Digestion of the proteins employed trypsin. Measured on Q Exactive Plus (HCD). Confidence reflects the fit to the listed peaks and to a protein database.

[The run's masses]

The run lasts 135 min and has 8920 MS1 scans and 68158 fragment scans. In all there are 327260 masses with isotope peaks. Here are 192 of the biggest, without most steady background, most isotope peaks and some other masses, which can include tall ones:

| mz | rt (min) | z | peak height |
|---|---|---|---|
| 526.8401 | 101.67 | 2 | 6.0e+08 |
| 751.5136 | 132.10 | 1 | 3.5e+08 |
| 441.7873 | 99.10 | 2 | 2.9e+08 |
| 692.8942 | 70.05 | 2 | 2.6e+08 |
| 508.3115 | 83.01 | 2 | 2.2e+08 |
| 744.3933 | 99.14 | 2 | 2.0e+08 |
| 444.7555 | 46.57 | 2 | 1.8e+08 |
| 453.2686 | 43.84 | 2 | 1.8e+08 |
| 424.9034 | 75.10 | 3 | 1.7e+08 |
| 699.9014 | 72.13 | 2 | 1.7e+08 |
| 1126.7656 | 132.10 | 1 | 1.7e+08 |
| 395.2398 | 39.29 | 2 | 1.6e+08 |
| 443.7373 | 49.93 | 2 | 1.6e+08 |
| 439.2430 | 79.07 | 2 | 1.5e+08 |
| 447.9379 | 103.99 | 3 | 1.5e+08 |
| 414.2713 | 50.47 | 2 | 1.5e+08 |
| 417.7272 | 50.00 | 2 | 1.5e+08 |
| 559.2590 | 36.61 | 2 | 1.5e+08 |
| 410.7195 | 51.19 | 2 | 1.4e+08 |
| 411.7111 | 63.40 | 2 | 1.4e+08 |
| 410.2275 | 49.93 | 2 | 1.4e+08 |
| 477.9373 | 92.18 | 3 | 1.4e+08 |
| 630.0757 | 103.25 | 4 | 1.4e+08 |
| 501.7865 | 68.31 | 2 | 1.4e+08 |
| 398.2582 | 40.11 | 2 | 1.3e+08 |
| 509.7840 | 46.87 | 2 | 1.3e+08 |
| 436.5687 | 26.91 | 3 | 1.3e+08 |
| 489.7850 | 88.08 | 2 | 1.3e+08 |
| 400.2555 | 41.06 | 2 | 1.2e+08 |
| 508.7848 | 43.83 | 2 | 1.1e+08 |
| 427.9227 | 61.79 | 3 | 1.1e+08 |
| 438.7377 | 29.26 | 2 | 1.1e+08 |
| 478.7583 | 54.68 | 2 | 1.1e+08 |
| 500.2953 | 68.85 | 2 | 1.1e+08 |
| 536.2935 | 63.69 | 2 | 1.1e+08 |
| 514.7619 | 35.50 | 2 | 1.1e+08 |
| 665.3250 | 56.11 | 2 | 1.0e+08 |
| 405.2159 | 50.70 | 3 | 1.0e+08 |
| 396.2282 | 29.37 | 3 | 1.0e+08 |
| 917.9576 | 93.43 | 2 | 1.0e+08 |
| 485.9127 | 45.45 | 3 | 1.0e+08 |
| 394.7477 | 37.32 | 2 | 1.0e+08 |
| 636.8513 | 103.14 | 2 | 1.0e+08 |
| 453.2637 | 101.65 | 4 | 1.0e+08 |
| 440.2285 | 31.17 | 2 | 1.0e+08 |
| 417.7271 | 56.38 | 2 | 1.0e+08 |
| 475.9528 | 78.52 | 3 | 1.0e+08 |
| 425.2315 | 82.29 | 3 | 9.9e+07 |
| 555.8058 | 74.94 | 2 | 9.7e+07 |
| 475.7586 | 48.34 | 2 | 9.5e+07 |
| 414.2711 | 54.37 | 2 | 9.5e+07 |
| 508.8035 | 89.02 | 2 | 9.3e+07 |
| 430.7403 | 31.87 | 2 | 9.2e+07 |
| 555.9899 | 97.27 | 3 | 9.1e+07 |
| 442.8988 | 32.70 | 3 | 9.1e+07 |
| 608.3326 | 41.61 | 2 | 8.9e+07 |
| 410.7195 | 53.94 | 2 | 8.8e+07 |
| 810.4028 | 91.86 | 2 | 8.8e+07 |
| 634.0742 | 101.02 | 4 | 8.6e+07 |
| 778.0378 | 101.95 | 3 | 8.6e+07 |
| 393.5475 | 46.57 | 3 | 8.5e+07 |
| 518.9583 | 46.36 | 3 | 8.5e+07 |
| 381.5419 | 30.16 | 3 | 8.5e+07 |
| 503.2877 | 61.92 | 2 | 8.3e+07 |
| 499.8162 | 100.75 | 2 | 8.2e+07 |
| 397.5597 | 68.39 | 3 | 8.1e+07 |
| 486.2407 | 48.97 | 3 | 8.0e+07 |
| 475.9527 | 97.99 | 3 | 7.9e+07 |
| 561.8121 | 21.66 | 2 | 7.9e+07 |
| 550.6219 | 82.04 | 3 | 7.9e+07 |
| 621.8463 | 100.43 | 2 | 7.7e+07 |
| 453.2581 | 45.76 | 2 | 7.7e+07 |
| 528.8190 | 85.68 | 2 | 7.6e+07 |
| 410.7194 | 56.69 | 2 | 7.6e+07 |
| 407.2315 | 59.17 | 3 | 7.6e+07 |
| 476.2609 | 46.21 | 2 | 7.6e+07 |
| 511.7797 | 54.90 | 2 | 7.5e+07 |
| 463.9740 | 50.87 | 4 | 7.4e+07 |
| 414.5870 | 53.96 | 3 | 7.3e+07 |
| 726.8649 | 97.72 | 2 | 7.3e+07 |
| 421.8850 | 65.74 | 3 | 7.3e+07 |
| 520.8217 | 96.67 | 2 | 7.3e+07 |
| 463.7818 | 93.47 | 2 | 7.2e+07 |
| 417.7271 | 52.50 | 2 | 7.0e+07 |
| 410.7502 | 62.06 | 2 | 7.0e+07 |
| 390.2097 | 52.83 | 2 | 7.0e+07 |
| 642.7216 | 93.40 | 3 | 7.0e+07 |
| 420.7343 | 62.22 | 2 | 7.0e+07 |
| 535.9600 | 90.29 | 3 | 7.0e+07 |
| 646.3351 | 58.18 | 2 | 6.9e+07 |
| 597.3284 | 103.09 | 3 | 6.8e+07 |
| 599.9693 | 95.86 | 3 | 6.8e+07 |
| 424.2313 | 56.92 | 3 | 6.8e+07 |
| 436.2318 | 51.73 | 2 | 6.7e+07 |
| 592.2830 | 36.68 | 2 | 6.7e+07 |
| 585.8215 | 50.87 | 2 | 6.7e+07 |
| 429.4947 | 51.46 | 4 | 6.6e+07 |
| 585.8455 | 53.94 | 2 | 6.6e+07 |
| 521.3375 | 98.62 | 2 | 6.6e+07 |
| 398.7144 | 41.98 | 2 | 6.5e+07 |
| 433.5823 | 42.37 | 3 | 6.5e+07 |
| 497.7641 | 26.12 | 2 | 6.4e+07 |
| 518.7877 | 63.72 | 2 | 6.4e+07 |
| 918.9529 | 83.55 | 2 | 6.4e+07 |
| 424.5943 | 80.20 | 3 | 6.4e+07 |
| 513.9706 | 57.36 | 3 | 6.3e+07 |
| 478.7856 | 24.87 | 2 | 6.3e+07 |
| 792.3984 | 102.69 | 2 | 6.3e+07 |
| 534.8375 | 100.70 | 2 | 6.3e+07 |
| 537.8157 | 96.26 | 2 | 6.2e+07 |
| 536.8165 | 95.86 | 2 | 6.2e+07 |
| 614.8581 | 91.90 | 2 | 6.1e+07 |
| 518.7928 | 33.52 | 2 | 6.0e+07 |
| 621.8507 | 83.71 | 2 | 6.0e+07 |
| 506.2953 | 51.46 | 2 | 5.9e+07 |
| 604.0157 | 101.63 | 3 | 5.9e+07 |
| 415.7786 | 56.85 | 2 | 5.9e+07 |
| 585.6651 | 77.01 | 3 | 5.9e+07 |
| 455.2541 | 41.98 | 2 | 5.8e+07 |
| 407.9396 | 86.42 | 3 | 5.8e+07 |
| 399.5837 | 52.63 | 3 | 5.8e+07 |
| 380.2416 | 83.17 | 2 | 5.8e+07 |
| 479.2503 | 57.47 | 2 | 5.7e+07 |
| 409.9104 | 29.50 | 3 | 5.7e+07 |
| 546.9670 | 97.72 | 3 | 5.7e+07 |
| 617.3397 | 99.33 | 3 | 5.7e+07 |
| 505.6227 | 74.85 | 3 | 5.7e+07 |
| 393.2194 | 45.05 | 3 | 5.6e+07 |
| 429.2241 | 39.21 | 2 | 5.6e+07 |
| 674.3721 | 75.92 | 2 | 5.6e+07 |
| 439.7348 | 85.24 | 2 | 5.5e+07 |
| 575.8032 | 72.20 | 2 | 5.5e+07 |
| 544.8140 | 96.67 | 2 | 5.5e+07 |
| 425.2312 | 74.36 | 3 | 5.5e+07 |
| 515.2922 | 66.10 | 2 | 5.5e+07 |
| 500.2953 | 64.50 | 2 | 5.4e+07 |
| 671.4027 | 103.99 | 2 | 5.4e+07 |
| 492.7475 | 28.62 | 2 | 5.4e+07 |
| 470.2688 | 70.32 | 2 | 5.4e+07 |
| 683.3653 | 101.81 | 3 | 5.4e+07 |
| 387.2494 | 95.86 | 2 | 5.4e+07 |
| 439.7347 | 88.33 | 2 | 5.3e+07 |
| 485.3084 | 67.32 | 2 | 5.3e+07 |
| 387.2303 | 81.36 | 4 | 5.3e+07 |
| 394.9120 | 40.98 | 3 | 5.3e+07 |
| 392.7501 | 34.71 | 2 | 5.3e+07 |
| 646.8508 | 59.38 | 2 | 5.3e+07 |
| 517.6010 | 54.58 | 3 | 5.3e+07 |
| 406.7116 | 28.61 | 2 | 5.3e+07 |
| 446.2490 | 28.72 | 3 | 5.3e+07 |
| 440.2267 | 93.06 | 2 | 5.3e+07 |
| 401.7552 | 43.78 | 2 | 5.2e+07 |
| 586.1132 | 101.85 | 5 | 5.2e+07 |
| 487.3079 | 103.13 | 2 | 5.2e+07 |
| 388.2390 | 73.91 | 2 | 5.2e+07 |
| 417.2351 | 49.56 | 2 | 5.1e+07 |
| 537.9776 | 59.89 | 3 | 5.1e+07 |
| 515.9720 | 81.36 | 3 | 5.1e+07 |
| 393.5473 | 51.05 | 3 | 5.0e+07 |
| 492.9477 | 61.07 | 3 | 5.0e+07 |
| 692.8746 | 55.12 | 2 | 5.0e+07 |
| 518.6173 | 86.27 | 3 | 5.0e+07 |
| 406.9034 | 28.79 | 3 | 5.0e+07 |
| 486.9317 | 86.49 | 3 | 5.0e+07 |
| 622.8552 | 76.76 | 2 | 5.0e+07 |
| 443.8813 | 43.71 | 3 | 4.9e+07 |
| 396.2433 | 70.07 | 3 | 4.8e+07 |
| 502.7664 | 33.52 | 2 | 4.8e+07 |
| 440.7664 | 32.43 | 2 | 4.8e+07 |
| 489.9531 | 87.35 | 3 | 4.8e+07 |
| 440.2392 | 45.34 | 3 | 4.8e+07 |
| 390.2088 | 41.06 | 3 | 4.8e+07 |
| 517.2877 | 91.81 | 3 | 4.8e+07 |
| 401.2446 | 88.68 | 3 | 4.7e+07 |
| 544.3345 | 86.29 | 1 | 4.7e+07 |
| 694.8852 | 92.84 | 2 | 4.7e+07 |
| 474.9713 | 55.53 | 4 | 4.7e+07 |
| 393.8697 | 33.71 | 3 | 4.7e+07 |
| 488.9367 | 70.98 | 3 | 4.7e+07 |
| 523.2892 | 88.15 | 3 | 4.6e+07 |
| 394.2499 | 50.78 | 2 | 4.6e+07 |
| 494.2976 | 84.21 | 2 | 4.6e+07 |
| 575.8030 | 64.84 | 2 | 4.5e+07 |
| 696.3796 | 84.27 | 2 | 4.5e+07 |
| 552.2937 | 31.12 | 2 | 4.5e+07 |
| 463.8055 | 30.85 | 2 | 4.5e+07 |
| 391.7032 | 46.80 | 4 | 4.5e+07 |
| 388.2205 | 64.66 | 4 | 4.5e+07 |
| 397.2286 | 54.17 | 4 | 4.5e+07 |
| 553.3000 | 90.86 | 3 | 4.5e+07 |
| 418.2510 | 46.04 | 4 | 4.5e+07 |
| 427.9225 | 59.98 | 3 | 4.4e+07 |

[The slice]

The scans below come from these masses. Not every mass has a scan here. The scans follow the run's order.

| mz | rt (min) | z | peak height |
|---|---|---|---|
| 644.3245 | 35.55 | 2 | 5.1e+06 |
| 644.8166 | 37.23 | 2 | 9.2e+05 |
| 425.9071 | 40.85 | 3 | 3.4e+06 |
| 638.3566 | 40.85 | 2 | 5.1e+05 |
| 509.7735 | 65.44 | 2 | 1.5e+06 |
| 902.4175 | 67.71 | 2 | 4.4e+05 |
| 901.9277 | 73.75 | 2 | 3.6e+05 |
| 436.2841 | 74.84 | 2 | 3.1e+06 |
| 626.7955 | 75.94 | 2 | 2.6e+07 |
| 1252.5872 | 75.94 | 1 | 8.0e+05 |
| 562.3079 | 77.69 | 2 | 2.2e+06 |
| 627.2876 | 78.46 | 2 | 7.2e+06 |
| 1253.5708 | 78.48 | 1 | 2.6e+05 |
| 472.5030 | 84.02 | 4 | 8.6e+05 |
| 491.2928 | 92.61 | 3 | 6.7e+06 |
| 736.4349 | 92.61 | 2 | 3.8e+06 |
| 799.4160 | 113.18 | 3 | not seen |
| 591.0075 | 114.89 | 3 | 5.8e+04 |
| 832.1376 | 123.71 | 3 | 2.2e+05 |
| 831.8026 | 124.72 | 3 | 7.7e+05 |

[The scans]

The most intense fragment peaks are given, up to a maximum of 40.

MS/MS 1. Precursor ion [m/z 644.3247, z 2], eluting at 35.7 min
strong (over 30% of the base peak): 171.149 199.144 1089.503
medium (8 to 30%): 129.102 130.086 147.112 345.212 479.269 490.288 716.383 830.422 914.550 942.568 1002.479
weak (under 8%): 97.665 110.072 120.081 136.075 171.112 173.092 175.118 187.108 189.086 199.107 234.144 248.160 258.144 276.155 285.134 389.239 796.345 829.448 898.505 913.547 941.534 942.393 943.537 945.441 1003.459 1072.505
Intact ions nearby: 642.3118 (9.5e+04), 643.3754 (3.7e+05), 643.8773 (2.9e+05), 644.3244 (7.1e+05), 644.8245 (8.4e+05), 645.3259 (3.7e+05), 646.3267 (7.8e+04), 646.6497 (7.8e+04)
Peaks accounted for:
- 147.112: y1
- 276.155: y2
- 389.239: y3
- 490.288: y4
- 716.383: y6
- 830.422: y7
- 945.441: y8
- 1002.479: y9
- 1089.503: y10
- 199.144: b2
- 129.102: y1-H2O
- 130.086: y1-NH3
- 258.144: y2-H2O
- 171.149: a2
- 187.108: int. VS
Best candidate: VVSGDNPETLEK
Probability correct: 0.99

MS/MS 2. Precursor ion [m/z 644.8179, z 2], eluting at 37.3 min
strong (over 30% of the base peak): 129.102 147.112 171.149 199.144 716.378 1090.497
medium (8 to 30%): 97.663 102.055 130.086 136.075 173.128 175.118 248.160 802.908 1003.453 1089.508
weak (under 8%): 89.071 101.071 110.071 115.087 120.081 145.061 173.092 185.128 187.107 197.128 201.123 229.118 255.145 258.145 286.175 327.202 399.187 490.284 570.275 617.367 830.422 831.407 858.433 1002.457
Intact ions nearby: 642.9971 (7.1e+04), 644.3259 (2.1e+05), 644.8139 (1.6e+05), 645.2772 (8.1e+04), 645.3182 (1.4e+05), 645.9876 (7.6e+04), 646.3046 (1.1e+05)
Against scan 1, this peptide measures about 0.99 Da heavier. Recurring here: that scan's b2, y1, y4 and y6. Shifted by that mass: that scan's y7 to 831.407, y9 to 1003.453, y10 to 1090.497.
Peaks accounted for:
- 147.112: y1
- 490.284: y4
- 716.378: y6
- 831.407: y7
- 1003.453: y9
- 1090.497: y10
- 199.144: b2
- 286.175: b3
- 129.102: y1-H2O
- 130.086: y1-NH3
- 258.145: y2-H2O
- 171.149: a2
- 145.061: int. SG
- 187.107: int. VS
- 570.275: int. PETLE
- 102.055: immonium E
Best candidate: VVSGDN(+0.98)PETLEK
Probability correct: 0.95

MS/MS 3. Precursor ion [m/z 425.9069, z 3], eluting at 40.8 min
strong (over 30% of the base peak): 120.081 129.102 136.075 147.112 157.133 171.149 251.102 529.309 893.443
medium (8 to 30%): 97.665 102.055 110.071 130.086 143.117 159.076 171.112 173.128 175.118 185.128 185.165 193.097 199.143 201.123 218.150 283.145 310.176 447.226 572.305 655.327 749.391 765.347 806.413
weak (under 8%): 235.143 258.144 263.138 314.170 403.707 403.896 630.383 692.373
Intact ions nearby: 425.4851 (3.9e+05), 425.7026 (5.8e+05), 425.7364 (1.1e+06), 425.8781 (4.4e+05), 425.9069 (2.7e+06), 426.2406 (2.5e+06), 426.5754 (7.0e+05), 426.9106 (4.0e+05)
Peaks accounted for:
- 147.112: y1
- 529.309: y4
- 692.373: y5
- 749.391: y6
- 806.413: y7
- 403.707: y7++
- 893.443: y8
- 447.226: y8++
- 199.143: b2
- 129.102: y1-H2O
- 130.086: y1-NH3
- 258.144: y2-H2O
- 171.149: a2
- 143.117: int. VA-CO
- 157.133: int. AL-CO
- 171.112: int. VA
- 173.128: int. LS-CO
- 185.128: int. AL
- 201.123: int. LS
- 102.055: immonium E
- 136.075: immonium Y
Best candidate: VVALSGGYPREK
Probability correct: 0.99

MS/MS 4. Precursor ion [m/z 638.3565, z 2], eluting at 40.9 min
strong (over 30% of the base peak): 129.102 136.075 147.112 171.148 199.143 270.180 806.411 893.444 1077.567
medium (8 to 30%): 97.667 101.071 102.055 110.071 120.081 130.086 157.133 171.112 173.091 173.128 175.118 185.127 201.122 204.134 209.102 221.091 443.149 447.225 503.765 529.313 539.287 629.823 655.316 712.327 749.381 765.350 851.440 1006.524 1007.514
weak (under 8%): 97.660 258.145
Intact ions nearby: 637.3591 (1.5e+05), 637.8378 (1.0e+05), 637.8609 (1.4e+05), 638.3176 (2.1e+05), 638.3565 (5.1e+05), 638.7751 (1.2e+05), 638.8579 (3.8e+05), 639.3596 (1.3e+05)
Same neutral mass as scan 3, at another charge and at about the same time. Shared peaks include that scan's b2, y1, y4, y6, y7, y8 and y8++.
Peaks accounted for:
- 147.112: y1
- 529.313: y4
- 749.381: y6
- 806.411: y7
- 893.444: y8
- 447.225: y8++
- 1006.524: y9
- 503.765: y9++
- 1077.567: y10
- 539.287: y10++
- 199.143: b2
- 270.180: b3
- 129.102: y1-H2O
- 130.086: y1-NH3
- 258.145: y2-H2O
- 171.148: a2
- 157.133: int. AL-CO
- 171.112: int. VA
- 173.128: int. LS-CO
- 185.127: int. AL
- 201.122: int. LS
- 221.091: int. GY
- 102.055: immonium E
- 136.075: immonium Y
Best candidate: VVALSGGYPREK
Probability correct: 0.99

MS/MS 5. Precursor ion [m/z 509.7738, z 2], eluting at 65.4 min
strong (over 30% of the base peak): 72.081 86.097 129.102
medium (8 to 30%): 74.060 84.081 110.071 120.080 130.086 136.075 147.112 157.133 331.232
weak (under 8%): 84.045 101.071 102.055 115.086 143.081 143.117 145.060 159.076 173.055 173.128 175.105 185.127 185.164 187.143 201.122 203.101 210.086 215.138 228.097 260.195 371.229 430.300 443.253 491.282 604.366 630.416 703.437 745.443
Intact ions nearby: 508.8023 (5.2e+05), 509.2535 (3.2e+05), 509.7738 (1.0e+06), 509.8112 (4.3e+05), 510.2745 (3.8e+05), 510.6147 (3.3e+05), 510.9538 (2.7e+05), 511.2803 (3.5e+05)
Peaks accounted for:
- 147.112: y1
- 260.195: y2
- 331.232: y3
- 430.300: y4
- 630.416: y6
- 745.443: y7
- 173.055: b2
- 129.102: y1-H2O
- 130.086: y1-NH3
- 443.253: y9-H2O++
- 145.060: a2
- 157.133: int. AI-CO
- 159.076: int. GT
- 173.128: int. SL-CO
- 185.127: int. AI
- 201.122: int. SL
- 371.229: int. SLVA
- 72.081: immonium V
- 74.060: immonium T
- 84.081: immonium K-NH3
- 86.097: immonium L/I
Best candidate: N(+0.98)GTDSLVAIK
Probability correct: 0.98

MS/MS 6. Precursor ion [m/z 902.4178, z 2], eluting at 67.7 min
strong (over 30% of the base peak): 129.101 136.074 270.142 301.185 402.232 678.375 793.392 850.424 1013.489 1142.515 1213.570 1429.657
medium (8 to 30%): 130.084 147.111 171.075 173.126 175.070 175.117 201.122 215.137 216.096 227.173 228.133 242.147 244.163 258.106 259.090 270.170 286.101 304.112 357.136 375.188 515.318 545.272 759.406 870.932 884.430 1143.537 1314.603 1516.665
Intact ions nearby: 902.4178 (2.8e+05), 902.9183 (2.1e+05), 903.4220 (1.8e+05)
Peaks accounted for:
- 147.111: y1
- 244.163: y2
- 301.185: y3
- 402.232: y4
- 515.318: y5
- 678.375: y6
- 793.392: y7
- 850.424: y8
- 1013.489: y9
- 1142.515: y10
- 1213.570: y11
- 1314.603: y12
- 1429.657: y13
- 1516.665: y14
- 175.070: b2
- 375.188: b4
- 129.101: y1-H2O
- 130.084: y1-NH3
- 270.142: b3-H2O
- 173.126: int. SI-CO
- 201.122: int. SI
- 215.137: int. IT
- 286.101: int. SN(+0.98)T-H2O
- 304.112: int. SN(+0.98)T
- 136.074: immonium Y
Best candidate: SSISN(+0.98)TAEYGDYITGPK
Probability correct: 0.90

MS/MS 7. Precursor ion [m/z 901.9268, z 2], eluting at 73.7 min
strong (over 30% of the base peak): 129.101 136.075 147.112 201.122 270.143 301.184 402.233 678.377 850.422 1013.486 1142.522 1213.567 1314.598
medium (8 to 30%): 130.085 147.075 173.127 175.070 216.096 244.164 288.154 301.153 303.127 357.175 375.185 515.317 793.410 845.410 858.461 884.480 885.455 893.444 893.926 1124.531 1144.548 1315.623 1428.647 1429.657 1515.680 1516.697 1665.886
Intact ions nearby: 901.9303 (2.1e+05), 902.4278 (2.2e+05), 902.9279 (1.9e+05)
Relative to scan 6, the neutral mass is about 0.98 Da lighter. Recurring here: scan 6's y5, y6, y7, y8, y9, y10, y11 and y12. Shifted by that mass: scan 6's y13 to 1428.647, y14 to 1515.680.
Peaks accounted for:
- 147.112: y1
- 244.164: y2
- 301.184: y3
- 402.233: y4
- 515.317: y5
- 678.377: y6
- 793.410: y7
- 850.422: y8
- 1013.486: y9
- 1142.522: y10
- 1213.567: y11
- 1314.598: y12
- 1428.647: y13
- 1515.680: y14
- 175.070: b2
- 288.154: b3
- 375.185: b4
- 129.101: y1-H2O
- 130.085: y1-NH3
- 1124.531: y10-H2O
- 270.143: b3-H2O
- 357.175: b4-H2O
- 147.075: a2
- 173.127: int. SI-CO
- 201.122: int. SI
- 216.096: int. NT
- 303.127: int. SNT
- 136.075: immonium Y
- 1429.657: y13 isotope
Best candidate: SSISNTAEYGDYITGPK
Probability correct: 0.99

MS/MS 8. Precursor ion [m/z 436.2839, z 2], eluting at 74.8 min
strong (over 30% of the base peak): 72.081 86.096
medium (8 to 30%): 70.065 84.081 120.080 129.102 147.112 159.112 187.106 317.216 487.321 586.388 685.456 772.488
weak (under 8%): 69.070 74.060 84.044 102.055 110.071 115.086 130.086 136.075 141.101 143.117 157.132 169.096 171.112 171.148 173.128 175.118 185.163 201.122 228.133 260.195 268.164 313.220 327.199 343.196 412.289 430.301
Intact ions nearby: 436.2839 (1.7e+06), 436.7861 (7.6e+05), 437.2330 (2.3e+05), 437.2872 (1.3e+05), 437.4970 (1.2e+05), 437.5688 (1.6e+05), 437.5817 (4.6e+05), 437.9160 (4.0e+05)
Peaks accounted for:
- 147.112: y1
- 260.195: y2
- 317.216: y3
- 430.301: y4
- 487.321: y5
- 586.388: y6
- 685.456: y7
- 772.488: y8
- 187.106: b2
- 129.102: y1-H2O
- 130.086: y1-NH3
- 412.289: y4-H2O
- 169.096: b2-H2O
- 268.164: b3-H2O
- 159.112: a2
- 143.117: int. GI-CO
- 171.112: int. GI
- 228.133: int. GIG
- 327.199: int. VGIG
- 343.196: int. SVVG
- 72.081: immonium V
- 84.081: immonium K-NH3
- 86.096: immonium L/I
Best candidate: VSVVGIGLK
Probability correct: 0.99

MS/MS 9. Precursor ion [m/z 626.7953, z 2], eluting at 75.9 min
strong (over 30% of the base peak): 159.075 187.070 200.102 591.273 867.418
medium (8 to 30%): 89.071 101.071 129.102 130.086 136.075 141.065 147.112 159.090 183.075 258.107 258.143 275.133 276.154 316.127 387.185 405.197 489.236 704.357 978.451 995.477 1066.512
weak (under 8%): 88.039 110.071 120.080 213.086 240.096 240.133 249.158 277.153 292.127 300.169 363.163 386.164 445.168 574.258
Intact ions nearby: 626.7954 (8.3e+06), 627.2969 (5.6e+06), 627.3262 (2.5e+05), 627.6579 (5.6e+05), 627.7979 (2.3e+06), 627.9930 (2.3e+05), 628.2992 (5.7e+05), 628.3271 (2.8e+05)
Peaks accounted for:
- 147.112: y1
- 276.154: y2
- 405.197: y3
- 591.273: y4
- 704.357: y5
- 867.418: y6
- 995.477: y7
- 1066.512: y8
- 187.070: b2
- 258.107: b3
- 386.164: b4
- 129.102: y1-H2O
- 130.086: y1-NH3
- 258.143: y2-H2O
- 387.185: y3-H2O
- 978.451: y7-NH3
- 489.236: y7-H2O++
- 240.096: b3-H2O
- 88.039: a1
- 159.075: a2
- 200.102: int. AQ
- 249.158: int. YL-CO
- 277.153: int. YL
- 292.127: int. QY
- 300.169: int. LW
- 316.127: int. WE
- 363.163: int. AQY
- 445.168: int. WEE
- 101.071: immonium Q
- 136.075: immonium Y
- 159.090: immonium W
Best candidate: DAAQYLWEEK
Probability correct: 0.99

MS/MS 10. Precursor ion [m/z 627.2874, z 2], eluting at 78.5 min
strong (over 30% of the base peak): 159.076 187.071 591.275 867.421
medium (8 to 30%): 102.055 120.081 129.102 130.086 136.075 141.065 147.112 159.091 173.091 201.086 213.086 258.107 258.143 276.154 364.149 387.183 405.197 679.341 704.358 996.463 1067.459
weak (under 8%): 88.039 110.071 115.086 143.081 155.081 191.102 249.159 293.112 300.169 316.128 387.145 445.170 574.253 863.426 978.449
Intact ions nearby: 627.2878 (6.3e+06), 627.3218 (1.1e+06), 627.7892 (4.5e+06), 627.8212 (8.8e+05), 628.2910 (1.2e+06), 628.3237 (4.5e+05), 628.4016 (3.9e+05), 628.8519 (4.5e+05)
Compared with scan 9, the neutral mass is about 0.98 Da heavier. Recurring here: that scan's b2, b3, y1, y2, y3, y4, y5 and y6. Moved by the same mass: that scan's b4 to 387.145, y7 to 996.463.
Peaks accounted for:
- 147.112: y1
- 276.154: y2
- 405.197: y3
- 591.275: y4
- 704.358: y5
- 867.421: y6
- 996.463: y7
- 187.071: b2
- 258.107: b3
- 387.145: b4
- 129.102: y1-H2O
- 130.086: y1-NH3
- 258.143: y2-H2O
- 387.183: y3-H2O
- 574.253: y4-NH3
- 978.449: y7-H2O
- 88.039: a1
- 159.076: a2
- 115.086: int. AA-CO
- 143.081: int. AA
- 173.091: int. AQ(+0.98)-CO
- 201.086: int. AQ(+0.98)
- 293.112: int. Q(+0.98)Y
- 300.169: int. LW
- 316.128: int. WE
- 364.149: int. AQ(+0.98)Y
- 445.170: int. WEE
- 102.055: immonium E
- 136.075: immonium Y
- 159.091: immonium W
Best candidate: DAAQ(+0.98)YLWEEK
Probability correct: 0.99

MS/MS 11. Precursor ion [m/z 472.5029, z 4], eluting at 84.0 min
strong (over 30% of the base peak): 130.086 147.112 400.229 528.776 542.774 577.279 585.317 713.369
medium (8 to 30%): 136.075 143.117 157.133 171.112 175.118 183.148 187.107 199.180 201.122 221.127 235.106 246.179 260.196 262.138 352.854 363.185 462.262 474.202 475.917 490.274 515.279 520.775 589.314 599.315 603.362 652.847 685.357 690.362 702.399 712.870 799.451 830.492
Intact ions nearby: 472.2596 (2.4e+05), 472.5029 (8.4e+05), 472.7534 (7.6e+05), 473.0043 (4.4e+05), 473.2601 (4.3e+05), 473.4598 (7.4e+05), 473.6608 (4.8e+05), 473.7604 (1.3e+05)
Peaks accounted for:
- 147.112: y1
- 262.138: y2
- 363.185: y3
- 577.279: y5
- 690.362: y6
- 542.774: b9++
- 599.315: b10++
- 713.369: b12++
- 475.917: b12+++
- 130.086: y1-NH3
- 201.122: int. VT
Best candidate: RMADIFRGHIIDVTDK
Probability correct: 0.90

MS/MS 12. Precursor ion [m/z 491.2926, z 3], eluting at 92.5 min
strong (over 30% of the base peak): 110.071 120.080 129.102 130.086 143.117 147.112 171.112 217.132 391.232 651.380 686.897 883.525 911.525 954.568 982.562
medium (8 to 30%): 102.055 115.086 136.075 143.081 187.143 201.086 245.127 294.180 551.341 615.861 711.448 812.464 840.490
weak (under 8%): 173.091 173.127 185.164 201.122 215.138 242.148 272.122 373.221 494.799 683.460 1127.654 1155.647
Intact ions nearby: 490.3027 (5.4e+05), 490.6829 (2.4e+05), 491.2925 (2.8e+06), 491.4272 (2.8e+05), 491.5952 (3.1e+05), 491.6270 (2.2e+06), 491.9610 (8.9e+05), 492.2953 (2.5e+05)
Peaks accounted for:
- 147.112: y1
- 294.180: y2
- 391.232: y3
- 494.799: y9++
- 551.341: y10++
- 615.861: y11++
- 651.380: y12++
- 686.897: y13++
- 171.112: b2
- 242.148: b3
- 982.562: b10
- 129.102: y1-H2O
- 130.086: y1-NH3
- 373.221: y3-H2O
- 143.117: a2
- 954.568: a10
- 115.086: int. AA-CO
- 143.081: int. AA
- 173.091: int. AE-CO
- 187.143: int. LT-CO
- 201.086: int. AE
- 215.138: int. LT
- 217.132: int. PF-CO
- 245.127: int. PF
- 272.122: int. AAE
- 102.055: immonium E
- 120.080: immonium F
Best candidate: VAAEIARLTGVPFK
Probability correct: 0.99

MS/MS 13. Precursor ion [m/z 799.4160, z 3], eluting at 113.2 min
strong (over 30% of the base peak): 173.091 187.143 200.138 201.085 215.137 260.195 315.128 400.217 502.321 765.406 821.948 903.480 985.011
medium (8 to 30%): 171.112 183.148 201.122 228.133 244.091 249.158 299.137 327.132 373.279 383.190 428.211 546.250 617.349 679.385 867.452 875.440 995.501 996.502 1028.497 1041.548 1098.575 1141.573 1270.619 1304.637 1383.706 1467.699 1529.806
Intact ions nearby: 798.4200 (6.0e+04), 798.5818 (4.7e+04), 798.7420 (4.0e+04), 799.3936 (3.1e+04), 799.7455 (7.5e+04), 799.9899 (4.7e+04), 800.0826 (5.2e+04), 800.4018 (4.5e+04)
Peaks accounted for:
- 260.195: y2
- 373.279: y3
- 187.143: y3++
- 502.321: y4
- 617.349: y5
- 679.385: y11++
- 1529.806: y13
- 765.406: y13++
- 821.948: y14++
- 903.480: y15++
- 985.011: y16++
- 1041.548: y17++
- 1098.575: y18++
- 201.085: b2
- 315.128: b3
- 428.211: b4
- 173.091: a2
- 400.217: a4
- 171.112: int. IG
- 200.138: int. NI-CO
- 228.133: int. NI
- 244.091: int. EN
- 299.137: int. YY-CO
- 327.132: int. YY
Best candidate: AENIYYIGDLIQRTEN(+0.98)ELLK
Probability correct: 0.98

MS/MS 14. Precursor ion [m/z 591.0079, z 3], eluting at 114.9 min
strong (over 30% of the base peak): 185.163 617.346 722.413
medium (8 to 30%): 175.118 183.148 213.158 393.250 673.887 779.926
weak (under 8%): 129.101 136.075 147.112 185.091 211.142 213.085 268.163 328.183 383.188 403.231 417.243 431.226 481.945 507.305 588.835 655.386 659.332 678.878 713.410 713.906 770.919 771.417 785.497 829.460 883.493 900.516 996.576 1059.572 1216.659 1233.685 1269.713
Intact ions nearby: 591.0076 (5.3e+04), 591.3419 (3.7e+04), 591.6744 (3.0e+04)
Peaks accounted for:
- 175.118: y1
- 417.243: y3
- 785.497: y6
- 393.250: y6++
- 900.516: y7
- 507.305: y8++
- 588.835: y9++
- 1233.685: y10
- 617.346: y10++
- 673.887: y11++
- 722.413: y12++
- 481.945: y12+++
- 779.926: y13++
- 829.460: y14++
- 213.158: b2
- 328.183: b3
- 655.386: y5-NH3
- 883.493: y7-NH3
- 996.576: y8-NH3
- 1216.659: y10-NH3
- 713.410: y12-H2O++
- 713.906: y12-NH3++
- 770.919: y13-H2O++
- 771.417: y13-NH3++
- 185.163: a2
- 183.148: int. PI-CO
- 185.091: int. DP-CO
- 211.142: int. PI
- 213.085: int. DP
- 268.163: int. PIG
- 383.188: int. DPIG
- 431.226: int. PIGY
- 659.332: int. PIGYID
- 136.075: immonium Y
Best candidate: IVDPIGYIDIVRLER
Probability correct: 0.99

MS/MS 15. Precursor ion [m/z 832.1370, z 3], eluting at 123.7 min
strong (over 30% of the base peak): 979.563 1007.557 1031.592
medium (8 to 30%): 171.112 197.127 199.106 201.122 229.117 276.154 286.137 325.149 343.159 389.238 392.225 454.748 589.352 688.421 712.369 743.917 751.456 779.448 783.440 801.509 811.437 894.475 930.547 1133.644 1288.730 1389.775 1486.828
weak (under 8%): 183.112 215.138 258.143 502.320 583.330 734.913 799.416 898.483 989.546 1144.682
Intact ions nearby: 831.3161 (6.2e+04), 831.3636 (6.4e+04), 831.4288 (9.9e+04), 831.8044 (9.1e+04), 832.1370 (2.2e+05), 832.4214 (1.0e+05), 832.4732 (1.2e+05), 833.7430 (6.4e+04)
Peaks accounted for:
- 276.154: y2
- 389.238: y3
- 502.320: y4
- 589.352: y5
- 688.421: y6
- 801.509: y7
- 930.547: y8
- 1031.592: y9
- 1144.682: y10
- 1288.730: y12
- 1389.775: y13
- 1486.828: y14
- 743.917: y14++
- 229.117: b2
- 286.137: b3
- 712.369: b7
- 811.437: b8
- 454.748: b9++
- 1007.557: b10
- 734.913: y14-H2O++
- 989.546: b10-H2O
- 894.475: b18-H2O++
- 201.122: a2
- 258.143: a3
- 783.440: a8
- 979.563: a10
- 171.112: int. PT-CO
- 197.127: int. VP
- 199.106: int. PT
- 215.138: int. LT
- 343.159: int. PTGS
Best candidate: LDGAAQRVPVPTGSLTELVSILEK via the M+1 peak
Probability correct: 0.99

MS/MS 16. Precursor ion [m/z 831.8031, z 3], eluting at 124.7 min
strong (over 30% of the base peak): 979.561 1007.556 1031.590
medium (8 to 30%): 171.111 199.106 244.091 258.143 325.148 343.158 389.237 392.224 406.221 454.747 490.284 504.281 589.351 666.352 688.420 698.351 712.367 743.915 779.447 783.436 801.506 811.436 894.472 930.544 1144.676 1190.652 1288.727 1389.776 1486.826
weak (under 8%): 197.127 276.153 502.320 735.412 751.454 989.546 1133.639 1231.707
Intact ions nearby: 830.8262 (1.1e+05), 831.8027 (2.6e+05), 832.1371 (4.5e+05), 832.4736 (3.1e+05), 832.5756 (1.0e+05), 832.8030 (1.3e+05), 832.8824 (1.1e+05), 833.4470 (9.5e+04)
Peaks accounted for:
- 276.153: y2
- 389.237: y3
- 502.320: y4
- 589.351: y5
- 688.420: y6
- 801.506: y7
- 930.544: y8
- 1031.590: y9
- 1144.676: y10
- 1231.707: y11
- 1288.727: y12
- 1389.776: y13
- 1486.826: y14
- 743.915: y14++
- 1190.652: y23++
- 712.367: b7
- 811.436: b8
- 406.221: b8++
- 454.747: b9++
- 1007.556: b10
- 504.281: b10++
- 989.546: b10-H2O
- 666.352: b14-H2O++
- 894.472: b18-H2O++
- 258.143: a3
- 979.561: a10
- 171.111: int. PT-CO
- 197.127: int. VP
- 199.106: int. PT
- 244.091: int. DGA
- 343.158: int. PTGS
Best candidate: LDGAAQRVPVPTGSLTELVSILEK
Probability correct: 0.99

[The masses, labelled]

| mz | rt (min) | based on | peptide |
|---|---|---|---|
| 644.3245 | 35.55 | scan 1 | VVSGDNPETLEK |
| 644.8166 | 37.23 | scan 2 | VVSGDN(+0.98)PETLEK |
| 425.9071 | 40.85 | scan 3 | VVALSGGYPREK |
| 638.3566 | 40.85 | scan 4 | VVALSGGYPREK |
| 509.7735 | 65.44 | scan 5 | N(+0.98)GTDSLVAIK |
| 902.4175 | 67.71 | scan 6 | SSISN(+0.98)TAEYGDYITGPK |
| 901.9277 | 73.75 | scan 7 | SSISNTAEYGDYITGPK |
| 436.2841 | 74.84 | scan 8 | VSVVGIGLK |
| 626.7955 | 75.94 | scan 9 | DAAQYLWEEK |
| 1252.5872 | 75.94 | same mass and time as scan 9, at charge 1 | DAAQYLWEEK |
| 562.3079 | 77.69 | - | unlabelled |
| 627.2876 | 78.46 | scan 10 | DAAQ(+0.98)YLWEEK |
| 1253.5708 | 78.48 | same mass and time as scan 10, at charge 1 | DAAQ(+0.98)YLWEEK |
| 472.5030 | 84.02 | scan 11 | RMADIFRGHIIDVTDK |
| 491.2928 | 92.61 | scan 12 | VAAEIARLTGVPFK |
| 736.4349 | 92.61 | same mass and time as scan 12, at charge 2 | VAAEIARLTGVPFK |
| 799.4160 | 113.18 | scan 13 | AENIYYIGDLIQRTEN(+0.98)ELLK |
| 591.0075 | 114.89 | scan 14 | IVDPIGYIDIVRLER |
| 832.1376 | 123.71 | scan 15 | LDGAAQRVPVPTGSLTELVSILEK via the M+1 peak |
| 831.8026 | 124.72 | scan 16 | LDGAAQRVPVPTGSLTELVSILEK |